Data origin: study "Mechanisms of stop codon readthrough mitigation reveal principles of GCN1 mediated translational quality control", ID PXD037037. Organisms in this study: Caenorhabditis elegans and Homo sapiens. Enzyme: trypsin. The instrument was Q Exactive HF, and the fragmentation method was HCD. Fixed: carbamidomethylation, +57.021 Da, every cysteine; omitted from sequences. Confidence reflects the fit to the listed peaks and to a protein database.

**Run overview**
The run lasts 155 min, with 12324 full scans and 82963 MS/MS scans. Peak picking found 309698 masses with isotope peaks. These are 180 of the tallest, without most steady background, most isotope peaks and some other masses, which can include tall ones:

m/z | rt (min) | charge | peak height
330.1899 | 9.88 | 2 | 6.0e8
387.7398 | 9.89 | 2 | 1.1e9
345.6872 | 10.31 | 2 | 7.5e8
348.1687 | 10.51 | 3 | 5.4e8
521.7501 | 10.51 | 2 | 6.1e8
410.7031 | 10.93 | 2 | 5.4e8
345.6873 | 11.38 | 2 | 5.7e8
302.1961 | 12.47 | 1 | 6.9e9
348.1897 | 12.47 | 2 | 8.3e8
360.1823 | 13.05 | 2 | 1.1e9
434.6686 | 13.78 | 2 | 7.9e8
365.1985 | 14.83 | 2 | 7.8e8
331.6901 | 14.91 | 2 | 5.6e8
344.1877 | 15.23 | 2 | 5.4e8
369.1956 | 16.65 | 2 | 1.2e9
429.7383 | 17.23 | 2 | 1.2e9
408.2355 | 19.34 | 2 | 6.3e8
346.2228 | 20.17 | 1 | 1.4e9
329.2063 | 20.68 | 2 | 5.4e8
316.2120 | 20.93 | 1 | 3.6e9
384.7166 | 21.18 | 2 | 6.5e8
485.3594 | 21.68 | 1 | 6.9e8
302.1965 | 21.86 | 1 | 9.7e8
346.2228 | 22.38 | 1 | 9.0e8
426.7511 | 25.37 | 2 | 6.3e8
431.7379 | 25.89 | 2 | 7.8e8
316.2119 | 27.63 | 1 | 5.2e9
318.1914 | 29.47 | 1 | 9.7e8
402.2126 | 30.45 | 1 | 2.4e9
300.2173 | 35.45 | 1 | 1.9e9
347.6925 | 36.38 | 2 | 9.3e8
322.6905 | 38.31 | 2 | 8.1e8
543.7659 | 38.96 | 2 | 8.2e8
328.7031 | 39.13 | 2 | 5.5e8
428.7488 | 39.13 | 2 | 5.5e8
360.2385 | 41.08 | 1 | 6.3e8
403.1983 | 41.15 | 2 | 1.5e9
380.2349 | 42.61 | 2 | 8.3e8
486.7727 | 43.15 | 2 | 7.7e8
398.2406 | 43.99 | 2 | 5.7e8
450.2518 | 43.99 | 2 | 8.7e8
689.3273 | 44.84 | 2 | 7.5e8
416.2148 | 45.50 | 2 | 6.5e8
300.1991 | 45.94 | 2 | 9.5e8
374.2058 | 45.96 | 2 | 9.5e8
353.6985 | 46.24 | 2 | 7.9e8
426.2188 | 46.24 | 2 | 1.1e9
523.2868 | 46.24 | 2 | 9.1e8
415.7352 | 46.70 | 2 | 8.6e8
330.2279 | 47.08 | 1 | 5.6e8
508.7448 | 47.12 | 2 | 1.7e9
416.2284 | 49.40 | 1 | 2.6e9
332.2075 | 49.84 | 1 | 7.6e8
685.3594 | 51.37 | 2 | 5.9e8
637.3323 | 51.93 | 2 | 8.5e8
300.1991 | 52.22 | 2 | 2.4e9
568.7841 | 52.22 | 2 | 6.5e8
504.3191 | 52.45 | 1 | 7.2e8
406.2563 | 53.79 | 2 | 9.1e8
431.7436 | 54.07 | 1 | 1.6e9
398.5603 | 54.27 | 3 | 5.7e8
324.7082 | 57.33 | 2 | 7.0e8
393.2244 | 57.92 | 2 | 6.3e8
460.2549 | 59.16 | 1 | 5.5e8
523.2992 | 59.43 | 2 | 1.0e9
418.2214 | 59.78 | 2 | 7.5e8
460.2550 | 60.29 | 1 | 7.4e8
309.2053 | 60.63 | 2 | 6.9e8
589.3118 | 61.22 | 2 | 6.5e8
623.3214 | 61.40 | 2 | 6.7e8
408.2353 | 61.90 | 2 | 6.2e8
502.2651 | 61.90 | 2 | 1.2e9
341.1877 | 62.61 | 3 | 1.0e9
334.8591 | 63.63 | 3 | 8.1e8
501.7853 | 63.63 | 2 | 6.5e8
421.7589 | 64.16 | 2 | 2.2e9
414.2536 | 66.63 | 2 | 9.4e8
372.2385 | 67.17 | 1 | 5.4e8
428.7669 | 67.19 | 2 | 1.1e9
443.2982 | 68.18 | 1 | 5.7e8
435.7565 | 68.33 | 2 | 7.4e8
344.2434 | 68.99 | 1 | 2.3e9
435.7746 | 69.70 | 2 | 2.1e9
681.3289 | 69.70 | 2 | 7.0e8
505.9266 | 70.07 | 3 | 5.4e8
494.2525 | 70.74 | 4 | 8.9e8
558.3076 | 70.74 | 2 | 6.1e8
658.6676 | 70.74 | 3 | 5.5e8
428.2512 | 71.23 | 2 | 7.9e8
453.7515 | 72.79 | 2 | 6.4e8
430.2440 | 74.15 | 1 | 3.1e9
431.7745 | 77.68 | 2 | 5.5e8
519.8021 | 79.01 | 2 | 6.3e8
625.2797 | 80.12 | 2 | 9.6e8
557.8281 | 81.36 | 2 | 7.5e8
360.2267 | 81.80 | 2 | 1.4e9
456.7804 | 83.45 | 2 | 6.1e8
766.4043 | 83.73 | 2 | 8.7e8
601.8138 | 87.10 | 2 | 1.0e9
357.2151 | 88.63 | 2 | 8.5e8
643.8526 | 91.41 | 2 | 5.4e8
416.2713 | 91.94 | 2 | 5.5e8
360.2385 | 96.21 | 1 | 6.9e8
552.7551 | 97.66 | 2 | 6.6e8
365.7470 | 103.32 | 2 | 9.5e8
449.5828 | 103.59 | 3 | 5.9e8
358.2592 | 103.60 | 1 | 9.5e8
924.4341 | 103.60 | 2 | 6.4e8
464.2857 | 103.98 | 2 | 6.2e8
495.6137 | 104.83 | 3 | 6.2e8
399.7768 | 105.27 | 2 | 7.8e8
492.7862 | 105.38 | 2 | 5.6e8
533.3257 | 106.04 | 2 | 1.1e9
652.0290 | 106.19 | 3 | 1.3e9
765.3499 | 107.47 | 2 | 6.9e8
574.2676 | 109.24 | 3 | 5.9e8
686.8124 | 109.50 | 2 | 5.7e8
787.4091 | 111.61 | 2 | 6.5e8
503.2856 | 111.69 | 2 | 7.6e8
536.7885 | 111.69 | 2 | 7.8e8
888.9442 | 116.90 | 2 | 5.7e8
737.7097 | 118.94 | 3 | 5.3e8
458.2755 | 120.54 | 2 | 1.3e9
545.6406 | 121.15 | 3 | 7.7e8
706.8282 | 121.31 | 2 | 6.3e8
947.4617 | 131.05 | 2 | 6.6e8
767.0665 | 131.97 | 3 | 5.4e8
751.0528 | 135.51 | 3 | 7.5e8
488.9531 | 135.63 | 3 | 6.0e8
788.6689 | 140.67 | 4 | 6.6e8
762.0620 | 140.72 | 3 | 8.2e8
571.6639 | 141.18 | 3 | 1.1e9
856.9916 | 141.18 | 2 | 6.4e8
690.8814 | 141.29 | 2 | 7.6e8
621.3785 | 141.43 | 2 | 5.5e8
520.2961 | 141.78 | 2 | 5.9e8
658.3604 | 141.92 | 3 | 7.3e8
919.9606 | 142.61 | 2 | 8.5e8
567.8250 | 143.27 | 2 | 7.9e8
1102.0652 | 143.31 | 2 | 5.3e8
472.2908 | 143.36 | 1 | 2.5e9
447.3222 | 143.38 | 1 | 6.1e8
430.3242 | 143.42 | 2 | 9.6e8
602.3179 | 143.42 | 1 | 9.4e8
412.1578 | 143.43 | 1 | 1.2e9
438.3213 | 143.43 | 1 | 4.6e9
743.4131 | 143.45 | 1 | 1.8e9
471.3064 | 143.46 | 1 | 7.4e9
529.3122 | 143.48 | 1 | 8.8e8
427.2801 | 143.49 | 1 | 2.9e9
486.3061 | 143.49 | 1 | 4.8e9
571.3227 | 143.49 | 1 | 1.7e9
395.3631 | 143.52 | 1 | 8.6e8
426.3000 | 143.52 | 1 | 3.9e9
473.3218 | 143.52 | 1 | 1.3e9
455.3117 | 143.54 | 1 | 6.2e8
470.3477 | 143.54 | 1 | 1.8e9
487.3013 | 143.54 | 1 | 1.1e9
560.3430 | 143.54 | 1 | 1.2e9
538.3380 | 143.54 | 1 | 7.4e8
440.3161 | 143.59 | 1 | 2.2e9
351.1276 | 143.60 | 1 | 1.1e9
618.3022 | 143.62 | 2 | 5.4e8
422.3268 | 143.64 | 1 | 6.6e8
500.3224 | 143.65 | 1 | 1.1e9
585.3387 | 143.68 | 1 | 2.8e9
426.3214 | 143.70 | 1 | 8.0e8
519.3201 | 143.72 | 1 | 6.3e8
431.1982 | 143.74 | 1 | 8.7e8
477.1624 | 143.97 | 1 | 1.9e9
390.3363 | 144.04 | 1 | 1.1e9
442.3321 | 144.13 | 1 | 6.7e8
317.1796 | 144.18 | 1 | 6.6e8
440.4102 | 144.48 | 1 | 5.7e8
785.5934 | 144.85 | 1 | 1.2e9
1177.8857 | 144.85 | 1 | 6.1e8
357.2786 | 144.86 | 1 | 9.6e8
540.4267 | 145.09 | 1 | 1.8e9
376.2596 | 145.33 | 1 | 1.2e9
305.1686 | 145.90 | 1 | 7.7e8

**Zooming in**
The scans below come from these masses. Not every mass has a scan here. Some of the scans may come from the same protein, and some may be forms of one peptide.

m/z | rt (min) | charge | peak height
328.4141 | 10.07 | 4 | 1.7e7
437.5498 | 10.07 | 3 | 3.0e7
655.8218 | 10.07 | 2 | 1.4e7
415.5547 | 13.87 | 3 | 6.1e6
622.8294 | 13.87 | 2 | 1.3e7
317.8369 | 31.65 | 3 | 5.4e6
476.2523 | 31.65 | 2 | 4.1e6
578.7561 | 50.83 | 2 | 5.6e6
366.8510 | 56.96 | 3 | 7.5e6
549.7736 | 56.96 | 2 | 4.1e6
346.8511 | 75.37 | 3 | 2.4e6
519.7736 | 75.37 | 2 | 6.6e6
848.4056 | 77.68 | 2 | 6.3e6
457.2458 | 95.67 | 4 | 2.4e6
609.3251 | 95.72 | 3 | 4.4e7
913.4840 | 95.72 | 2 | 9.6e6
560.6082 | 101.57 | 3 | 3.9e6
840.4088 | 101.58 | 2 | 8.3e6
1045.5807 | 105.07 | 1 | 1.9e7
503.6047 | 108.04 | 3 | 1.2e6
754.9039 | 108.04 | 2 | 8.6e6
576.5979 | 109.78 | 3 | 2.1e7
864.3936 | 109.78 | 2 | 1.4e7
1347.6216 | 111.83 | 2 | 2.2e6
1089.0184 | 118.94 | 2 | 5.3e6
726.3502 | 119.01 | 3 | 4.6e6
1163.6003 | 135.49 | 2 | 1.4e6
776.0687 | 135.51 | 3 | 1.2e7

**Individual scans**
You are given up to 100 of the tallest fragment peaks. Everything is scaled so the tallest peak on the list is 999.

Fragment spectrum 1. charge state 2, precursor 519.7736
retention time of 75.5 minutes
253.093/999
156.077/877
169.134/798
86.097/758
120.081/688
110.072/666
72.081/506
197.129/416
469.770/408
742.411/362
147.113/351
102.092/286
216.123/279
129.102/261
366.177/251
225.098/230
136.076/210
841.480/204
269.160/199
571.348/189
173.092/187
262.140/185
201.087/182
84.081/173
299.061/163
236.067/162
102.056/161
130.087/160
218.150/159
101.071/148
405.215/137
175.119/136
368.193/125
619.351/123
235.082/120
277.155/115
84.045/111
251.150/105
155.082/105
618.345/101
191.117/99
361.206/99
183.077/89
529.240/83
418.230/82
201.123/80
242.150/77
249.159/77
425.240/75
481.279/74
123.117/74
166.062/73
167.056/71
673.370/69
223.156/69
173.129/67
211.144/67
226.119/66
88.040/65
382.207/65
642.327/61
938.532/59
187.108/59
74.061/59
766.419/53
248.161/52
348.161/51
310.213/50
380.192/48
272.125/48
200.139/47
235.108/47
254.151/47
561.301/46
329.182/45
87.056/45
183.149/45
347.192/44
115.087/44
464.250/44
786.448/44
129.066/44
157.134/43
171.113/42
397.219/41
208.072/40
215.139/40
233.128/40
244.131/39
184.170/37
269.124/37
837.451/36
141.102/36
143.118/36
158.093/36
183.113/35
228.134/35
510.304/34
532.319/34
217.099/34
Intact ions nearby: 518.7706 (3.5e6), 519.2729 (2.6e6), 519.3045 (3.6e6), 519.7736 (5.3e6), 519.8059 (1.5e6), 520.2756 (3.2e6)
Assigned peaks:
y1+ +H	156.08
y2+ +L	269.16
y3+ +Q	397.22
y4+ +L	510.30
y5+ +Y	673.37
y6+ +I	786.45
b2+ +DH	253.09
b3+ +I	366.18
b4+ +Y	529.24
b5+ +L	642.33
y2-H2O+	251.15
y3-NH3+	380.19
b2-H2O+	235.08
b3-H2O+	348.16
a1+	88.04
a2+	225.10
int. YLQ	405.22
imm(Q-NH3)	84.05
imm(L/I)	86.10
imm(Q)	101.07
imm(H)	110.07
imm(Y)	136.08
Assignment: DHIYLQLH
Confidence in the match: near certain, 99%
Runners-up: none found

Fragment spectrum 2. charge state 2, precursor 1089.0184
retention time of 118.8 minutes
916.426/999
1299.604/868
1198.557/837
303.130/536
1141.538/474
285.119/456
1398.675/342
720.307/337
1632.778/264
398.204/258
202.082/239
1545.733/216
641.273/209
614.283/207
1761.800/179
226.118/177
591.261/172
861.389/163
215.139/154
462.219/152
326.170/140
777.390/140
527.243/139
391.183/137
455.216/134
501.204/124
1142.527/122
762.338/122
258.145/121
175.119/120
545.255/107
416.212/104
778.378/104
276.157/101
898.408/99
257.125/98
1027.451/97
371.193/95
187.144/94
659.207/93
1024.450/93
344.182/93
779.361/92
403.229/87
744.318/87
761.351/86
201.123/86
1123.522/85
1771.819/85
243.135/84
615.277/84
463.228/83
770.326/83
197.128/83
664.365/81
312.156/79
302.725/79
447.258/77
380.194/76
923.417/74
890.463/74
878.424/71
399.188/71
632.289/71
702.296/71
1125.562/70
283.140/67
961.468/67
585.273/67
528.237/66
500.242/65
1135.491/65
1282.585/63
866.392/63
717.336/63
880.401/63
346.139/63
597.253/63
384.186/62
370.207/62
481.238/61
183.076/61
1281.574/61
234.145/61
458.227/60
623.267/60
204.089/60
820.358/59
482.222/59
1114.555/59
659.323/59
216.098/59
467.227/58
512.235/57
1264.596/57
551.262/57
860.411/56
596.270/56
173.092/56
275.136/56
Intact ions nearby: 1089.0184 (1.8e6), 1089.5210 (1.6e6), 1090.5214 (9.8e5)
Assigned peaks:
y2+ +EK	276.16
y3+ +D	391.18
y4+ +A	462.22
y5+ +E	591.26
y6+ +E	720.31
y8+ +PV	916.43
y10+ +PQ	1141.54
y11+ +G	1198.56
y12+ +T	1299.60
y13+ +V	1398.68
y14+ +F	1545.73
y15+ +S	1632.78
y16+ +E	1761.80
b2+ +SN	202.08
b3+ +T	303.13
b4+ +L	416.21
b5+ +E	545.26
b6+ +S	632.29
b7+ +F	779.36
b8+ +V	878.42
y2-H2O+	258.15
y6-H2O+	702.30
y8-H2O+	898.41
y9-NH3+	1027.45
y10-H2O+	1123.52
y12-NH3+	1282.59
b3-H2O+	285.12
b4-H2O+	398.20
b4-NH3+	399.19
b5-H2O+	527.24
b6-H2O+	614.28
b7-H2O+	761.35
b7-NH3+	762.34
b8-H2O+	860.41
b8-NH3+	861.39
b9-H2O+	961.47
a3+	275.14
int. TL-CO	187.14
int. PV	197.13
int. VT	201.12
int. TL	215.14
int. NT	216.10
int. PQ	226.12
int. LE	243.14
int. GPQ	283.14
int. PVE	326.17
int. TLE	344.18
int. GPQP	380.19
int. TGPQ	384.19
int. PVEE	455.22
int. NTLE	458.23
int. PVEEAD	641.27
Assignment: SNTLESFVTGPQPVEEADEK
Confidence in the match: near certain, 99%
Runners-up: none found

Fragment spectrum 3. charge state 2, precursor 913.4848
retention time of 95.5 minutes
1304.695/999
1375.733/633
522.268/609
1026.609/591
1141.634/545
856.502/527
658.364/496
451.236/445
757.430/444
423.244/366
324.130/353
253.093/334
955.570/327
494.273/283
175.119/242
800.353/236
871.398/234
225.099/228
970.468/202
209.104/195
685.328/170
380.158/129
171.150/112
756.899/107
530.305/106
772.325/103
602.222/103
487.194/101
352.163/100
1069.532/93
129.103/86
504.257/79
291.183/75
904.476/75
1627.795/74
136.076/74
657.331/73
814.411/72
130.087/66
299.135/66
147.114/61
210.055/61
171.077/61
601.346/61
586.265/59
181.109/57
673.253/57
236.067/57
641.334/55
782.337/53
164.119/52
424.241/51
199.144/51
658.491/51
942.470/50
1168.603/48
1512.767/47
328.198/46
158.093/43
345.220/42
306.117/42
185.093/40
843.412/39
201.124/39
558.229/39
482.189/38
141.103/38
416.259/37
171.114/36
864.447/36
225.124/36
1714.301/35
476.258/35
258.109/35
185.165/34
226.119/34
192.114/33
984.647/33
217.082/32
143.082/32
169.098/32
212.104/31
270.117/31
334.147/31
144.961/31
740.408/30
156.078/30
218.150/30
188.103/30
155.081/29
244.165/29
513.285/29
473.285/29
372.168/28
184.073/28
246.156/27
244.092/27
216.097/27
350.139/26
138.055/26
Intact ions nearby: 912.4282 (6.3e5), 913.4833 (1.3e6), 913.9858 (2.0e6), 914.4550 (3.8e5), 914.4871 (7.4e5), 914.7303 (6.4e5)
Assigned peaks:
y1+ +R	175.12
y3+ +GL	345.22
y4+ +A	416.26
y5+ +G	473.29
y6+ +G	530.31
y7+ +A	601.35
y8+ +G	658.36
y9+ +V	757.43
y10+ +V	856.50
y11+ +V	955.57
y12+ +A	1026.61
y13+ +D	1141.63
y14+ +Y	1304.70
y15+ +A	1375.73
y16++ +H	756.90
y17++ +D	814.41
b2+ +VV	199.14
b4+ +DH	451.24
b5+ +A	522.27
b6+ +Y	685.33
b7+ +D	800.35
b8+ +A	871.40
b9+ +V	970.47
b10+ +V	1069.53
b11+ +V	1168.60
y1-NH3+	158.09
y3-NH3+	328.20
y6-NH3+	513.29
y8-NH3+	641.33
y9-NH3+	740.41
b5-H2O+	504.26
b7-H2O+	782.34
a2+	171.15
a5+	494.27
a6+	657.33
a9+	942.47
prec-H2O++	904.48
int. AV	171.11
int. HA-CO	181.11
int. HA	209.10
int. DH-CO	225.10
int. DH	253.09
int. DHA	324.13
int. VDH	352.16
int. HAY	372.17
int. DHAY	487.19
imm(Y)	136.08
Assignment: VVDHAYDAVVVGAGGAGLR
Confidence in the match: near certain, 99%
Runners-up: none found

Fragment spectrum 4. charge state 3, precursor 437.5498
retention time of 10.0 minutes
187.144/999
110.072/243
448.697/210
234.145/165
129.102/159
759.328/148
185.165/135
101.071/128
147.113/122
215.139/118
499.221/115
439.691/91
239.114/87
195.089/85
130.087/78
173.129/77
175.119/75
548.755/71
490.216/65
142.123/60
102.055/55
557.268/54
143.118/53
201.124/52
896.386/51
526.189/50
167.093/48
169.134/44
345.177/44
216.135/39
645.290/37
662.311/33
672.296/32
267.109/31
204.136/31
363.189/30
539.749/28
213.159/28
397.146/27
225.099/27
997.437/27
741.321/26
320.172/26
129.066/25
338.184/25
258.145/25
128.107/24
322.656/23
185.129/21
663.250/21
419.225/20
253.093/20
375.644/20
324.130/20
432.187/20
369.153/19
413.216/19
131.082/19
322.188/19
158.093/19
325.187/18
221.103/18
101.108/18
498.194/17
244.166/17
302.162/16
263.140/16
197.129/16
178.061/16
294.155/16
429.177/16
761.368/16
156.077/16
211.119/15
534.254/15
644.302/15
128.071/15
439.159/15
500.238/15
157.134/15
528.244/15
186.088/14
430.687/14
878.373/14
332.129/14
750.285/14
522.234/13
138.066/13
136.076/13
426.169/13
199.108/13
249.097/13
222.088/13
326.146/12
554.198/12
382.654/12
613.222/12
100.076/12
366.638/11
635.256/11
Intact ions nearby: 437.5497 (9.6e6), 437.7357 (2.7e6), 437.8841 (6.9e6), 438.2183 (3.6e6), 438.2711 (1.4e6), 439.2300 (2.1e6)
Assigned peaks:
y1+ +K	147.11
y2+ +S	234.15
y3+ +E	363.19
y5+ +GH	557.27
y6+ +D	672.30
y7+ +S	759.33
y8+ +H	896.39
y8++	448.70
y9+ +T	997.44
y9++	499.22
y10++ +V	548.76
b2+ +TI	215.14
y1-H2O+	129.10
y1-NH3+	130.09
y2-H2O+	216.14
y3-H2O+	345.18
y7-H2O+	741.32
y8-H2O+	878.37
y8-H2O++	439.69
y9-H2O++	490.22
y10-H2O++	539.75
b2-H2O+	197.13
a2+	187.14
int. GH-CO	167.09
int. VT-CO	173.13
int. IV-CO	185.17
int. GH	195.09
int. VT	201.12
int. TH-CO	211.12
int. IV	213.16
int. TH-H2O	221.10
int. HS	225.10
int. TH	239.11
int. HE-H2O	249.10
int. HE	267.11
int. VTH-H2O	320.17
int. GHE	324.13
int. THS	326.15
int. VTH	338.18
int. HSDG	397.15
int. DGHE	439.16
imm(K)	101.11
imm(E)	102.06
imm(H)	110.07
Assignment: TIVTHSDGHESK
Confidence in the match: near certain, 99%
Runners-up: none found

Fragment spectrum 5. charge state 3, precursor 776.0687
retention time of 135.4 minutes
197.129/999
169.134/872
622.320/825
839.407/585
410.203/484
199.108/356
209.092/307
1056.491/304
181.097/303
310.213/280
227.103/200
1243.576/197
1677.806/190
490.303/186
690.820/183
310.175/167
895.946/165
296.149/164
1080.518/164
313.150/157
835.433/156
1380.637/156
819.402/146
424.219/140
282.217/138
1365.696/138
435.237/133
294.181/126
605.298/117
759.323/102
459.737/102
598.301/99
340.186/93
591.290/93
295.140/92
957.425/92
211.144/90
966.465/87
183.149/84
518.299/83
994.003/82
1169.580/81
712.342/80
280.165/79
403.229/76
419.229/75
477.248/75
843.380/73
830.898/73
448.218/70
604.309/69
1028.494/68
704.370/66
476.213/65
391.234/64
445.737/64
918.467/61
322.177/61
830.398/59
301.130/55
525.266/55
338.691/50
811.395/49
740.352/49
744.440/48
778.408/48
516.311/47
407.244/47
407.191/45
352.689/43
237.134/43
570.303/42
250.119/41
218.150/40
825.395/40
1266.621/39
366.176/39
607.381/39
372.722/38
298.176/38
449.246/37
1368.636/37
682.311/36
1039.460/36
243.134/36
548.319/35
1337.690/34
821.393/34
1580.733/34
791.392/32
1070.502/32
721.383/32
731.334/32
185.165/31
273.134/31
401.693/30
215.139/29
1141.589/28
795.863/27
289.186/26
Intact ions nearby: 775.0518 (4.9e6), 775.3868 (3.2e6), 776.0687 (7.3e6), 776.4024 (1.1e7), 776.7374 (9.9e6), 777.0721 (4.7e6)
Assigned peaks:
y2+ +YK	310.18
y3+ +N	424.22
y4+ +T	525.27
y5+ +P	622.32
y6+ +V	721.38
y7+ +G	778.41
y8+ +G	835.43
y9+ +M	966.47
y10+ +N	1080.52
y11+ +Y	1243.58
y12+ +H	1380.64
y12++	690.82
y13++ +V	740.35
y14+ +T	1580.73
y15+ +P	1677.81
y15++	839.41
y16++ +I	895.95
y18++ +PV	994.00
b2+ +EP	227.10
b3+ +I	340.19
y3-NH3+	407.19
y5-H2O+	604.31
y5-NH3+	605.30
y6-NH3++	352.69
y12-NH3++	682.31
y15-H2O++	830.40
y15-NH3++	830.90
b2-H2O+	209.09
b3-H2O+	322.18
b4-H2O+	419.23
b5-H2O+	518.30
a2+	199.11
int. PV-CO	169.13
int. PI-CO	183.15
int. PV	197.13
int. PI	211.14
int. VH	237.13
int. HY-CO	273.13
int. PTV-H2O	280.17
int. PTN-H2O	295.14
int. PTV	298.18
int. HY	301.13
int. IPV	310.21
int. PTN	313.15
int. PTVH	435.24
int. PTNY	476.21
int. PTVHY	598.30
int. PVIPTV	607.38
int. PTVHYN	712.34
Assignment: EPIPVIPTVHYNMGGVPTNYK
Confidence in the match: near certain, 99%
Runners-up: none found

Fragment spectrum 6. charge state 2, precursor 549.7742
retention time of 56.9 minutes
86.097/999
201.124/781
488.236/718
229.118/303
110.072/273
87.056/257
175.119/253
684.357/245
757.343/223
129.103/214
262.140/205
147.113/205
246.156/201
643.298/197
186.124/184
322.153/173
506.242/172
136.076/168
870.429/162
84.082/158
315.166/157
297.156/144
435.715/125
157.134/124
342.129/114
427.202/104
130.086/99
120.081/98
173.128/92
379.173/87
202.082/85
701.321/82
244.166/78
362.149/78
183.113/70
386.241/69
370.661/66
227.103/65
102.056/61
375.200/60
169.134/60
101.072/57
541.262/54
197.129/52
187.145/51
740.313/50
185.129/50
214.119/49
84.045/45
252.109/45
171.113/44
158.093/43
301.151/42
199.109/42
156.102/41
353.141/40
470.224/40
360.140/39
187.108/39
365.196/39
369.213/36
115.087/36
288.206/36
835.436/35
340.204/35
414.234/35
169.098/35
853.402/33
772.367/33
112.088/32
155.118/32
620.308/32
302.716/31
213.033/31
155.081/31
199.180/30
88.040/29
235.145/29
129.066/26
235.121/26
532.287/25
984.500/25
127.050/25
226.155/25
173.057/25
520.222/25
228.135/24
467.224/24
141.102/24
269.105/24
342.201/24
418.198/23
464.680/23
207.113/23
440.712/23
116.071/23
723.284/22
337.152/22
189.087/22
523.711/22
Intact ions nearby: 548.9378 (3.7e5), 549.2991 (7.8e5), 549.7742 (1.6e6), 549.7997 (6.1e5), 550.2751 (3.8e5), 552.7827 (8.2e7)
Assigned peaks:
y1+ +R	175.12
y2+ +A	246.16
y3+ +E	375.20
y4+ +M	506.24
y5+ +H	643.30
y5++	322.15
y6+ +N	757.34
y6++	379.17
y7+ +L	870.43
y7++	435.72
b2+ +DI	229.12
b3+ +L	342.20
b5++ +NH	297.16
b7+ +ME	853.40
b7++	427.20
y1-NH3+	158.09
y4-H2O+	488.24
y6-NH3+	740.31
y6-NH3++	370.66
b7-H2O++	418.20
a1+	88.04
a2+	201.12
prec-NH3++	541.26
int. LN	228.14
int. NH	252.11
int. HM	269.11
int. LNH	365.20
imm(E-H2O)	84.05
imm(L/I)	86.10
imm(N)	87.06
imm(E)	102.06
imm(H)	110.07
imm(R-NH3)	112.09
Assignment: DILNHMEAR
Confidence in the match: near certain, 99%
Runners-up: none found

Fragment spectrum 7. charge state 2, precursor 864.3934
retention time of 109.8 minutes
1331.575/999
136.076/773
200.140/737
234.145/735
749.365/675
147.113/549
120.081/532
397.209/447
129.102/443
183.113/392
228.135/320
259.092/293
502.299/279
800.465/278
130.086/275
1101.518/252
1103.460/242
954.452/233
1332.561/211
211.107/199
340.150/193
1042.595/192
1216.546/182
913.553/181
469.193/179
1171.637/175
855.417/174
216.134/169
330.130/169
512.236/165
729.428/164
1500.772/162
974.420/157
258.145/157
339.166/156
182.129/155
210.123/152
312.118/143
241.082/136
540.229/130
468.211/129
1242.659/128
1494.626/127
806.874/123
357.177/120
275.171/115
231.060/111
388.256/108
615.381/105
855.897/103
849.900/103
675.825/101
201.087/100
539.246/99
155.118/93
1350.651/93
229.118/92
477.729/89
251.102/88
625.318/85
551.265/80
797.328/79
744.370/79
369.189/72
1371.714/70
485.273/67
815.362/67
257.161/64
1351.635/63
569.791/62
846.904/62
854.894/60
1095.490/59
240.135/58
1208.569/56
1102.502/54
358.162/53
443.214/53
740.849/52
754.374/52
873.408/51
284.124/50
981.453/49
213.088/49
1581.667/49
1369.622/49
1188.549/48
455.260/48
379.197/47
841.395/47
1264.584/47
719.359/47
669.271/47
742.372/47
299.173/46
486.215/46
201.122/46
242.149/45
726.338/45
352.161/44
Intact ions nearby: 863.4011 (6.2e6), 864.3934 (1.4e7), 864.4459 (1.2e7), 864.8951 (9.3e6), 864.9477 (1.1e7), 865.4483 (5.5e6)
Assigned peaks:
y1+ +K	147.11
y2+ +S	234.15
y3+ +Y	397.21
y4+ +D	512.24
y5+ +L	625.32
y9++	569.79
y11+ +PD	1350.65
y11++	675.83
y12++ +F	749.37
y13++ +D	806.87
b2+ +DD	231.06
b8+	974.42
b9+ +E	1103.46
b10+ +L	1216.55
b11+ +D	1331.58
b12+ +Y	1494.63
b13+ +S	1581.67
y1-H2O+	129.10
y1-NH3+	130.09
y2-H2O+	216.13
y3-H2O+	379.20
y12-NH3++	740.85
a10+	1188.55
int. LD-CO	201.12
int. PD	213.09
int. LD	229.12
int. YS	251.10
int. LDE-H2O	340.15
int. LDE	358.16
int. PDR	369.19
int. PDRLDE	726.34
imm(F)	120.08
imm(Y)	136.08
Assignment: DDFPDRLDELDYSK
Confidence in the match: near certain, 99%
Runners-up: none found

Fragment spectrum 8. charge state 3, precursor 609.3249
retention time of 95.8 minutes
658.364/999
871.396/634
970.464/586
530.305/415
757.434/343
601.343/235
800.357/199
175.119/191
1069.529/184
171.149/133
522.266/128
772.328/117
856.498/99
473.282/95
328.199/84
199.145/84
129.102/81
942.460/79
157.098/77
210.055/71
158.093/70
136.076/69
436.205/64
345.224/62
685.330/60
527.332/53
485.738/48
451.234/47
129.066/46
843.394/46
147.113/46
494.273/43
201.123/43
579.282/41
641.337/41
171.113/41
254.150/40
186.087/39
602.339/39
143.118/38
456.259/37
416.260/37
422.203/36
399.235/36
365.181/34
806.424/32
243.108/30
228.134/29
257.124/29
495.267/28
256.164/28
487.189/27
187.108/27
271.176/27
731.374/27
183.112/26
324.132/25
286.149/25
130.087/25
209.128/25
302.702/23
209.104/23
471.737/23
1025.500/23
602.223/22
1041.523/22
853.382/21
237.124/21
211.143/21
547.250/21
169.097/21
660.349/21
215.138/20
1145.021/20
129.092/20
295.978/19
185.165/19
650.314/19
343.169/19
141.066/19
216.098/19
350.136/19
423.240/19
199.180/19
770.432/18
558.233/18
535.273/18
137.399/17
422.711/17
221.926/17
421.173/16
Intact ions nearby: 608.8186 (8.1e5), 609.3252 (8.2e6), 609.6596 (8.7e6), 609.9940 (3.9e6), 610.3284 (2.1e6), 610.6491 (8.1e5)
Same neutral mass as scan 3, at another charge and at about the same time. Recurring here: that scan's y3+, y4+, y5+, y6+, y7+, y8+, y9+ and y10+.
Assigned peaks:
y1+ +R	175.12
y3+ +GL	345.22
y4+ +A	416.26
y5+ +G	473.28
y6+ +G	530.31
y7+ +A	601.34
y8+ +G	658.36
y9+ +V	757.43
y10+ +V	856.50
b2+ +VV	199.15
b4+ +DH	451.23
b5+ +A	522.27
b6+ +Y	685.33
b6++	343.17
b7+ +D	800.36
b8+ +A	871.40
b8++	436.21
b9+ +V	970.46
b9++	485.74
b10+ +V	1069.53
b10++	535.27
y1-NH3+	158.09
y2-NH3+	271.18
y3-NH3+	328.20
y4-NH3+	399.24
y5-NH3+	456.26
y8-NH3+	641.34
b8-H2O+	853.38
a2+	171.15
a5+	494.27
int. GA	129.07
int. VG-CO	129.10
int. AV-CO	143.12
int. VG	157.10
int. AV	171.11
int. GAG	186.09
int. HA	209.10
int. VGA	228.13
int. GAGG	243.11
int. VVG	256.16
int. AGGA	257.12
int. DHA	324.13
int. AYD	350.14
int. AYDA	421.17
imm(Y)	136.08
Assignment: VVDHAYDAVVVGAGGAGLR
Confidence in the match: near certain, 99%
Runners-up: none found

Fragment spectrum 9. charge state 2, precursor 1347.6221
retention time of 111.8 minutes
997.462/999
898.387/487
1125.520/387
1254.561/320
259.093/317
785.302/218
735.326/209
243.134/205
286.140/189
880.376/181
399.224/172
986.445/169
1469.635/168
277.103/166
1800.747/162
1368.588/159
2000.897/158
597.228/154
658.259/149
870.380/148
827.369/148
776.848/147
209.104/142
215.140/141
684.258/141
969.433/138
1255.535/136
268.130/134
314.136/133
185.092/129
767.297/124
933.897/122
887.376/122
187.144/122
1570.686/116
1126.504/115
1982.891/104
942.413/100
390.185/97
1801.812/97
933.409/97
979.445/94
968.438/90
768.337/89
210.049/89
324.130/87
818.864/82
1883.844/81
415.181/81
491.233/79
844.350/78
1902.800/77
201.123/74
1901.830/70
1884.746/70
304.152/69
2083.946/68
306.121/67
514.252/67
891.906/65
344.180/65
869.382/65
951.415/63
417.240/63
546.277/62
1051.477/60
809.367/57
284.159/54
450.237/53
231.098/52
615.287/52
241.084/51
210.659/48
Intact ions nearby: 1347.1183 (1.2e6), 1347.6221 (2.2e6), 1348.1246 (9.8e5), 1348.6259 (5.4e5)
Assigned peaks:
y2+ +EE	277.10
y3+ +L	390.19
y4+ +T	491.23
b2+ +HA	209.10
b3+ +D	324.13
b6+ +GSE	597.23
b7+ +S	684.26
b8+ +T	785.30
b9+ +L	898.39
b10+ +V	997.46
b11+ +Q	1125.52
b12+ +E	1254.56
b13+ +N	1368.59
b14+ +T	1469.64
b14++	735.33
b15+ +T	1570.69
b18+ +TET	1901.83
b18++	951.42
b19+ +V	2000.90
b20++ +T	1051.48
y2-H2O+	259.09
b3-H2O+	306.12
b8-H2O+	767.30
b9-H2O+	880.38
b10-H2O+	979.45
b15-H2O++	776.85
b16-H2O++	827.37
b17-H2O++	891.91
b18-H2O+	1883.84
b18-H2O++	942.41
b19-H2O+	1982.89
b20-H2O+	2083.95
int. TL-CO	187.14
int. TV	201.12
int. TL	215.14
int. TE	231.10
int. LE	243.13
int. TLE	344.18
Assignment: HADGSESTLVQENTTTETVTTTLEE via the M+1 peak
Confidence in the match: near certain, 99%
Runners-up: none found

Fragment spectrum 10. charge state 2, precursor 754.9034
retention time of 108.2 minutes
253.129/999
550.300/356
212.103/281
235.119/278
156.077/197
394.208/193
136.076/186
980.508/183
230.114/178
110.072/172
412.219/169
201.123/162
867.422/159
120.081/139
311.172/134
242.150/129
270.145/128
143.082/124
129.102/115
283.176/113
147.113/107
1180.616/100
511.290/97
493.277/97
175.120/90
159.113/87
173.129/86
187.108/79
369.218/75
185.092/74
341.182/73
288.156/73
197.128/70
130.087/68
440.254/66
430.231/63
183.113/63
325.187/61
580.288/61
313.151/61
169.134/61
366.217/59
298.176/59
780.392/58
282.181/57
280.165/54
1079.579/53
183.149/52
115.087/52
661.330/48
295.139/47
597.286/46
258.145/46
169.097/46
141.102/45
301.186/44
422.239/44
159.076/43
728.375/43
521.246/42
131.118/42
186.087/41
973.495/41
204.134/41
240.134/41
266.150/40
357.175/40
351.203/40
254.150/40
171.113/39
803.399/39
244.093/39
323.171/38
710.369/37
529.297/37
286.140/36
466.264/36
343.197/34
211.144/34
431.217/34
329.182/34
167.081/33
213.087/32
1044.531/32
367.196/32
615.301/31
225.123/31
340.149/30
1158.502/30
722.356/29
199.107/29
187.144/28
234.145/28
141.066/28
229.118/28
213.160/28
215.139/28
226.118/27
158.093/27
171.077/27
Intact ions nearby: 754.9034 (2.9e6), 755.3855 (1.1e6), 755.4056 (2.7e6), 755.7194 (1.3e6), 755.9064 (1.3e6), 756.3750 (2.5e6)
Assigned peaks:
y1+ +H	156.08
y2+ +P	253.13
y3+ +L	366.22
y5+ +PS	550.30
y7+ +TE	780.39
y8+ +S	867.42
y9+ +I	980.51
y10+ +V	1079.58
y11+ +T	1180.62
b2+ +AA	143.08
b3+ +S	230.11
b4+ +V	329.18
b5+ +T	430.23
b6+ +V	529.30
y2-H2O+	235.12
y6-H2O+	661.33
b3-H2O+	212.10
b4-H2O+	311.17
b5-H2O+	412.22
b6-H2O+	511.29
a2+	115.09
a4+	301.19
int. AS-H2O	141.07
int. AS	159.08
int. SV-CO	159.11
int. PS-H2O	167.08
int. SV-H2O	169.10
int. VT-CO	173.13
int. VT-H2O	183.11
int. LP-CO	183.15
int. PS	185.09
int. SV	187.11
int. VT	201.12
int. LP	211.14
int. VI	213.16
int. ASV-H2O	240.13
int. ASV	258.15
int. SVT-H2O	270.15
int. PSL-H2O	280.17
int. SVT	288.16
int. PSL	298.18
int. ISTE	431.22
imm(H)	110.07
Assignment: AASVTVISTEPSLPH
Confidence in the match: near certain, 99%
Runners-up: none found

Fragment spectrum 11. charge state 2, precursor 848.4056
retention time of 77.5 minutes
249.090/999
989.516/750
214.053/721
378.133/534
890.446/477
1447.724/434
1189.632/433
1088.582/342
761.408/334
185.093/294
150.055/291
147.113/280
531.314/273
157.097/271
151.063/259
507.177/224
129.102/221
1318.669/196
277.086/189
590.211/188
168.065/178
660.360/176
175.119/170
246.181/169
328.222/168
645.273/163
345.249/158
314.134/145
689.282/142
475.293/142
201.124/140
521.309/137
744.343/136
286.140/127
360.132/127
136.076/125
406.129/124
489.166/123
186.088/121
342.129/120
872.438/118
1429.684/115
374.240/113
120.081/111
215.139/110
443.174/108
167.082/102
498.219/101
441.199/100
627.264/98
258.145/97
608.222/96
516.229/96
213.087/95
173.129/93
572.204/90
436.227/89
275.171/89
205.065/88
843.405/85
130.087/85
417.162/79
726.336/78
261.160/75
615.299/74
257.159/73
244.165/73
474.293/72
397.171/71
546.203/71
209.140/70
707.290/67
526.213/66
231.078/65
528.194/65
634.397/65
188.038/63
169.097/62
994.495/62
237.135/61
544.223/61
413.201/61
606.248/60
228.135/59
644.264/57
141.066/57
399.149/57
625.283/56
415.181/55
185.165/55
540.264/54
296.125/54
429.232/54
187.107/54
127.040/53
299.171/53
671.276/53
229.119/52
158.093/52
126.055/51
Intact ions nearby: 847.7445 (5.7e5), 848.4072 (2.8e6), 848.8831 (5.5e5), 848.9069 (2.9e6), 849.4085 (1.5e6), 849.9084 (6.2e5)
Assigned peaks:
y1+ +K	147.11
y2+ +V	246.18
y3+ +V	345.25
y4+ +E	474.29
y5+ +G	531.31
y6+ +E	660.36
y7+ +T	761.41
y8+ +E	890.45
y9+ +V	989.52
y10+ +V	1088.58
y11+ +T	1189.63
y12+ +E	1318.67
y13+ +E	1447.72
b2+ +TM(+15.99)	249.09
b3+ +E	378.13
b4+ +E	507.18
b5+ +T	608.22
b6+ +V	707.29
y1-H2O+	129.10
y1-NH3+	130.09
y3-NH3+	328.22
y8-H2O+	872.44
b2-CH4SO+	185.09
b2-H2O+	231.08
b3-CH4SO+	314.13
b4-CH4SO+	443.17
b4-H2O+	489.17
b5-CH4SO+	544.22
b5-H2O+	590.21
b6-H2O+	689.28
int. TV-CO	173.13
int. TV	201.12
int. VE	229.12
int. M(+15.99)E	277.09
int. GEV	286.14
int. M(+15.99)EE	406.13
int. EGEV	415.18
int. ETEG	417.16
int. ETVV	429.23
Assignment: TM(+15.99)EETVVETEGEVVK
Confidence in the match: near certain, 99%
Runners-up: none found

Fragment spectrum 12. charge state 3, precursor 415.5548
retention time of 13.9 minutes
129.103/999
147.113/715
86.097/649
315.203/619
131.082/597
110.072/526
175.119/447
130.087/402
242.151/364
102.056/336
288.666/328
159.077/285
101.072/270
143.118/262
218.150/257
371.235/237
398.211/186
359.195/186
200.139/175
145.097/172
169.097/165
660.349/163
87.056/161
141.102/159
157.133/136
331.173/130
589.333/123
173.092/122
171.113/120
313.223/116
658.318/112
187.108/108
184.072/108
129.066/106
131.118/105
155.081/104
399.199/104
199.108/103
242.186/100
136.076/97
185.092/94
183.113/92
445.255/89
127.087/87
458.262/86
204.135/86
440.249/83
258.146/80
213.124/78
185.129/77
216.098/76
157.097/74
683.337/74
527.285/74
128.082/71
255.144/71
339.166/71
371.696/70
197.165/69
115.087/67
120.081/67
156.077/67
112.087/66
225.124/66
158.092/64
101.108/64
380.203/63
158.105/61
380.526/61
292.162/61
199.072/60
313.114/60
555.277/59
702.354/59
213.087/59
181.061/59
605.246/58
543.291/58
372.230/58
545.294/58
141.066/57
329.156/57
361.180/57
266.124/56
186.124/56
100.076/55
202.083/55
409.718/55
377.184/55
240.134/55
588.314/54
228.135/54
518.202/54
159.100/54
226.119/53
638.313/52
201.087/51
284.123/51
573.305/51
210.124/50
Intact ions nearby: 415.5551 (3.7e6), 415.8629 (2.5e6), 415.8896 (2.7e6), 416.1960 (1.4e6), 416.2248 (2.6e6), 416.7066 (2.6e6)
Assigned peaks:
y1+ +K	147.11
y2+ +A	218.15
y3+ +P	315.20
y3++	158.11
y5+ +ET	545.29
b2+ +KL	242.19
b4+ +ES	458.26
y1-H2O+	129.10
y1-NH3+	130.09
y2-H2O+	200.14
y5-H2O+	527.29
b4-H2O+	440.25
b5-NH3+	555.28
b6-NH3+	683.34
a1+	101.11
imm(L/I)	86.10
imm(N)	87.06
imm(Q)	101.07
imm(E)	102.06
Assignment: KLESNQETPAK
Confidence in the match: near certain, 99%
Runners-up: none found

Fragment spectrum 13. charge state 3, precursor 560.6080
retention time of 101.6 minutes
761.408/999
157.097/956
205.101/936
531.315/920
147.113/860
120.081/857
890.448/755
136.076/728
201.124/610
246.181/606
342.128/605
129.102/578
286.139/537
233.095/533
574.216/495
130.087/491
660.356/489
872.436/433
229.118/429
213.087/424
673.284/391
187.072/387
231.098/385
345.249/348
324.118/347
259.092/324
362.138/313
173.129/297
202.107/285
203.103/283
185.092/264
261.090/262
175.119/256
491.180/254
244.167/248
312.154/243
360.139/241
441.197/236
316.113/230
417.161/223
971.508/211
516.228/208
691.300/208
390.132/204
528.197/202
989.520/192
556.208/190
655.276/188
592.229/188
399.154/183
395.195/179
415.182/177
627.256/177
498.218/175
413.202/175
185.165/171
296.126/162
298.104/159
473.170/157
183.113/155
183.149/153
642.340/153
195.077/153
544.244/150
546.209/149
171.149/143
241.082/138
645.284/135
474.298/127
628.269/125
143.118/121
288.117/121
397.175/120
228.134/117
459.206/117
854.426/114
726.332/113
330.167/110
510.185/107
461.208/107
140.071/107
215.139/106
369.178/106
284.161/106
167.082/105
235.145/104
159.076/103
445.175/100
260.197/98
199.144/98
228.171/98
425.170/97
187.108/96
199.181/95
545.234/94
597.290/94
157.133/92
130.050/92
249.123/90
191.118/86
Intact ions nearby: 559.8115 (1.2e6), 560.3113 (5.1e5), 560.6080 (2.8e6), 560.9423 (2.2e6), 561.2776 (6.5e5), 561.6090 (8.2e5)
Against scan 11, this peptide measures about 15.99 Da lighter. The peaks in common include that scan's y1+, y2+, y3+, y5+, y6+, y7+, y8+ and y9+. Moved by the same mass: scan 11's b2+ to 233.10, b3+ to 362.14, b4+ to 491.18, b5+ to 592.23, b6+ to 691.30.
Assigned peaks:
y1+ +K	147.11
y2+ +V	246.18
y3+ +V	345.25
y3++	173.13
y5+ +GE	531.32
y6+ +E	660.36
y7+ +T	761.41
y8+ +E	890.45
y9+ +V	989.52
b2+ +TM	233.10
b3+ +E	362.14
b4+ +E	491.18
b5+ +T	592.23
b6+ +V	691.30
y1-H2O+	129.10
y1-NH3+	130.09
y2-H2O+	228.17
y6-H2O+	642.34
y8-H2O+	872.44
y9-H2O+	971.51
b4-H2O+	473.17
b5-H2O+	574.22
b6-H2O+	673.28
a2+	205.10
int. GEV	286.14
int. TEG	288.12
int. EGE-H2O	298.10
int. ETV-H2O	312.15
int. EGE	316.11
int. ETV	330.17
int. EET-H2O	342.13
int. EET	360.14
int. MEE	390.13
int. EGEV	415.18
int. ETEG	417.16
int. EETV	459.21
Assignment: TMEETVVETEGEVVK
Confidence in the match: near certain, 99%
Runners-up: none found

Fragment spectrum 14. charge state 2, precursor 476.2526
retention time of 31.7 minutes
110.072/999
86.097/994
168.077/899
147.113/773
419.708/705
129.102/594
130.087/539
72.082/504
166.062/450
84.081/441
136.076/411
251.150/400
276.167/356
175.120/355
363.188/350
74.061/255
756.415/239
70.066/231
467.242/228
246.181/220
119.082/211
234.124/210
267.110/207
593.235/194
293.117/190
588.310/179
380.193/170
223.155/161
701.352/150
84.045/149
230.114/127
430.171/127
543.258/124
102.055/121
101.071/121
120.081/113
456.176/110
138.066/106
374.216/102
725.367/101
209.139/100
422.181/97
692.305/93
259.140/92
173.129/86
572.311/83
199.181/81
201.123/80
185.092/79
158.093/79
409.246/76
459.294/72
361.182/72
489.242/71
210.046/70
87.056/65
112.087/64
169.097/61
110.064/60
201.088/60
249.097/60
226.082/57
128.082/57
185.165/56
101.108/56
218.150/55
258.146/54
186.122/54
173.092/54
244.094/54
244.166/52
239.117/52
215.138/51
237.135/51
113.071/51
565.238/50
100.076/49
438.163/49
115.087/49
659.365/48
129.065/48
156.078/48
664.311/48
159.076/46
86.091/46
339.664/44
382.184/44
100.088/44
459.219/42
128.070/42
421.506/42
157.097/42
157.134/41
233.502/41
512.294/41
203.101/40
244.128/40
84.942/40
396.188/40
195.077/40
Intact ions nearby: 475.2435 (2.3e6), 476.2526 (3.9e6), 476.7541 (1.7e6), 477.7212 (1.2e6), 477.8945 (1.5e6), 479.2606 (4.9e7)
Assigned peaks:
y1+ +K	147.11
y2+ +V	246.18
y3+ +Y	409.25
y4+ +Y	572.31
y5+ +E	701.35
y6++ +H	419.71
b2+ +IH	251.15
b3+ +E	380.19
b4+ +Y	543.26
y1-H2O+	129.10
y1-NH3+	130.09
a2+	223.16
prec-H2O++	467.24
int. HEY	430.17
int. EYY-H2O	438.16
int. EYY	456.18
int. HEYY	593.24
imm(V)	72.08
imm(E-H2O)	84.05
imm(K-NH3)	84.08
imm(L/I)	86.10
imm(K)	101.11
imm(E)	102.06
imm(H)	110.07
imm(Y)	136.08
Assignment: IHEYYVK
Confidence in the match: near certain, 98%
Runners-up: none found

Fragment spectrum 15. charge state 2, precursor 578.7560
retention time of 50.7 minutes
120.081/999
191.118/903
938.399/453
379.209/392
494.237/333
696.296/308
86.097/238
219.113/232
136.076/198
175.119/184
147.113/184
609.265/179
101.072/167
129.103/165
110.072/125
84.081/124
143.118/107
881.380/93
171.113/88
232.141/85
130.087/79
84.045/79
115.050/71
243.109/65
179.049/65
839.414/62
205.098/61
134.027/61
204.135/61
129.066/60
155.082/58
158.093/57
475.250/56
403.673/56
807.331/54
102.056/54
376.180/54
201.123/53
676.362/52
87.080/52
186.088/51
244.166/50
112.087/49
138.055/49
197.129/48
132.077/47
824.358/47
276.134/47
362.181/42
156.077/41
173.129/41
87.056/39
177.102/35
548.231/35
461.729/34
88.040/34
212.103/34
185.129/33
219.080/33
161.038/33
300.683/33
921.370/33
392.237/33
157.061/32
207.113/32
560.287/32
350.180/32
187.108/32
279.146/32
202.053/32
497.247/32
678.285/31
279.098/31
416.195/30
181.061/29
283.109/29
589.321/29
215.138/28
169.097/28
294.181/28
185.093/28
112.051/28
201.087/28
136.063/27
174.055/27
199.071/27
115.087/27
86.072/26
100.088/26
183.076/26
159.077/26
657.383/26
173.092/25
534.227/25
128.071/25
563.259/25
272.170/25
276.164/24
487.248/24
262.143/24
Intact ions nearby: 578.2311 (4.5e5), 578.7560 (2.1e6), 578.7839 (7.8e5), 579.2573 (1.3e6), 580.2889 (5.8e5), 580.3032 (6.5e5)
Assigned peaks:
y1+ +R	175.12
y2+ +G	232.14
y3+ +F	379.21
y4+ +D	494.24
y5+ +N(+0.98)	609.27
y6+ +S	696.30
y7+ +Q	824.36
y8+ +G	881.38
y9+ +G	938.40
b2+ +AF	219.11
b3+ +G	276.13
y1-NH3+	158.09
y3-NH3+	362.18
y6-H2O+	678.29
y7-NH3+	807.33
y7-H2O++	403.67
y9-NH3+	921.37
y10-H2O++	534.23
a2+	191.12
int. GG-CO	87.06
int. GG	115.05
int. FG-CO	177.10
int. GQ	186.09
int. FG	205.10
int. GGQ	243.11
imm(Q-NH3)	84.05
imm(D)	88.04
imm(Q)	101.07
imm(R-NH3)	112.09
imm(F)	120.08
Assignment: AFGGQSN(+0.98)DFGR
Confidence in the match: near certain, 99%
Runners-up: none found

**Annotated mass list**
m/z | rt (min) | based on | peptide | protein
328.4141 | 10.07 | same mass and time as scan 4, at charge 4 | TIVTHSDGHESK | arrd-25
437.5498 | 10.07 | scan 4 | TIVTHSDGHESK | arrd-25
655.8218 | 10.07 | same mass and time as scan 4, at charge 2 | TIVTHSDGHESK | arrd-25
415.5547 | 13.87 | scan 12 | KLESNQETPAK | arrd-25
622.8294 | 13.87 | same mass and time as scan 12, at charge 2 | KLESNQETPAK | arrd-25
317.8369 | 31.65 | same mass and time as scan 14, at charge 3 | IHEYYVK | arrd-25 (or a close relative)
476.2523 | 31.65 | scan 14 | IHEYYVK | arrd-25 (or a close relative)
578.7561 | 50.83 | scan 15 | AFGGQSN(+0.98)DFGR | sdha-1
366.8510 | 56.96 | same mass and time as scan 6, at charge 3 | DILNHMEAR | arrd-25
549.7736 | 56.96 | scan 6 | DILNHMEAR | arrd-25
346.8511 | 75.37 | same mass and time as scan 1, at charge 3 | DHIYLQLH | sdha-1
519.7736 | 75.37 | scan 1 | DHIYLQLH | sdha-1
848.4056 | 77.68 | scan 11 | TM(+15.99)EETVVETEGEVVK | arrd-25
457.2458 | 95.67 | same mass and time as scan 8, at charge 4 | VVDHAYDAVVVGAGGAGLR | sdha-1
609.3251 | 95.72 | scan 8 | VVDHAYDAVVVGAGGAGLR | sdha-1
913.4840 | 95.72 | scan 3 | VVDHAYDAVVVGAGGAGLR | sdha-1
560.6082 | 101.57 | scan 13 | TMEETVVETEGEVVK | arrd-25
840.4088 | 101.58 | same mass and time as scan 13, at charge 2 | TMEETVVETEGEVVK | arrd-25
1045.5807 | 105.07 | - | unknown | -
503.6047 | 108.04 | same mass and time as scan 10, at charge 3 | AASVTVISTEPSLPH | arrd-25
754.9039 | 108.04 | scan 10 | AASVTVISTEPSLPH | arrd-25
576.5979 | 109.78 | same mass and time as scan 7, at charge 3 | DDFPDRLDELDYSK | sdha-1
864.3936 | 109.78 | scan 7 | DDFPDRLDELDYSK | sdha-1
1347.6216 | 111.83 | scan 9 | HADGSESTLVQENTTTETVTTTLEE via the M+1 peak | arrd-25
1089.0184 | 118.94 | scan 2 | SNTLESFVTGPQPVEEADEK | arrd-25
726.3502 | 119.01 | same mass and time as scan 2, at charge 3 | SNTLESFVTGPQPVEEADEK | arrd-25
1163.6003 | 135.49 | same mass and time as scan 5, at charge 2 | EPIPVIPTVHYNMGGVPTNYK | sdha-1
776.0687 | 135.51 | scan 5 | EPIPVIPTVHYNMGGVPTNYK | sdha-1

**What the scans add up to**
- Scans 1, 3, 5, 7, 8 and 15: 5 peptides of Succinate dehydrogenase [ubiquinone] flavoprotein subunit, mitochondrial (sdha-1, Q09508). These scans cover residues 38-56, 153-163, 343-350, 379-399 and 577-590 of its 646 residues.
- Scans 2, 4, 6, 9, 10, 11, 12, 13 and 14: 8 peptides of Arrestin C-terminal-like domain-containing protein (arrd-25, Q17624). These scans cover residues 138-144, 210-218, 244-254, 344-363, 390-404, 419-445 and 560-584 of its 584 residues. 1 of the peptides could also come from a close relative.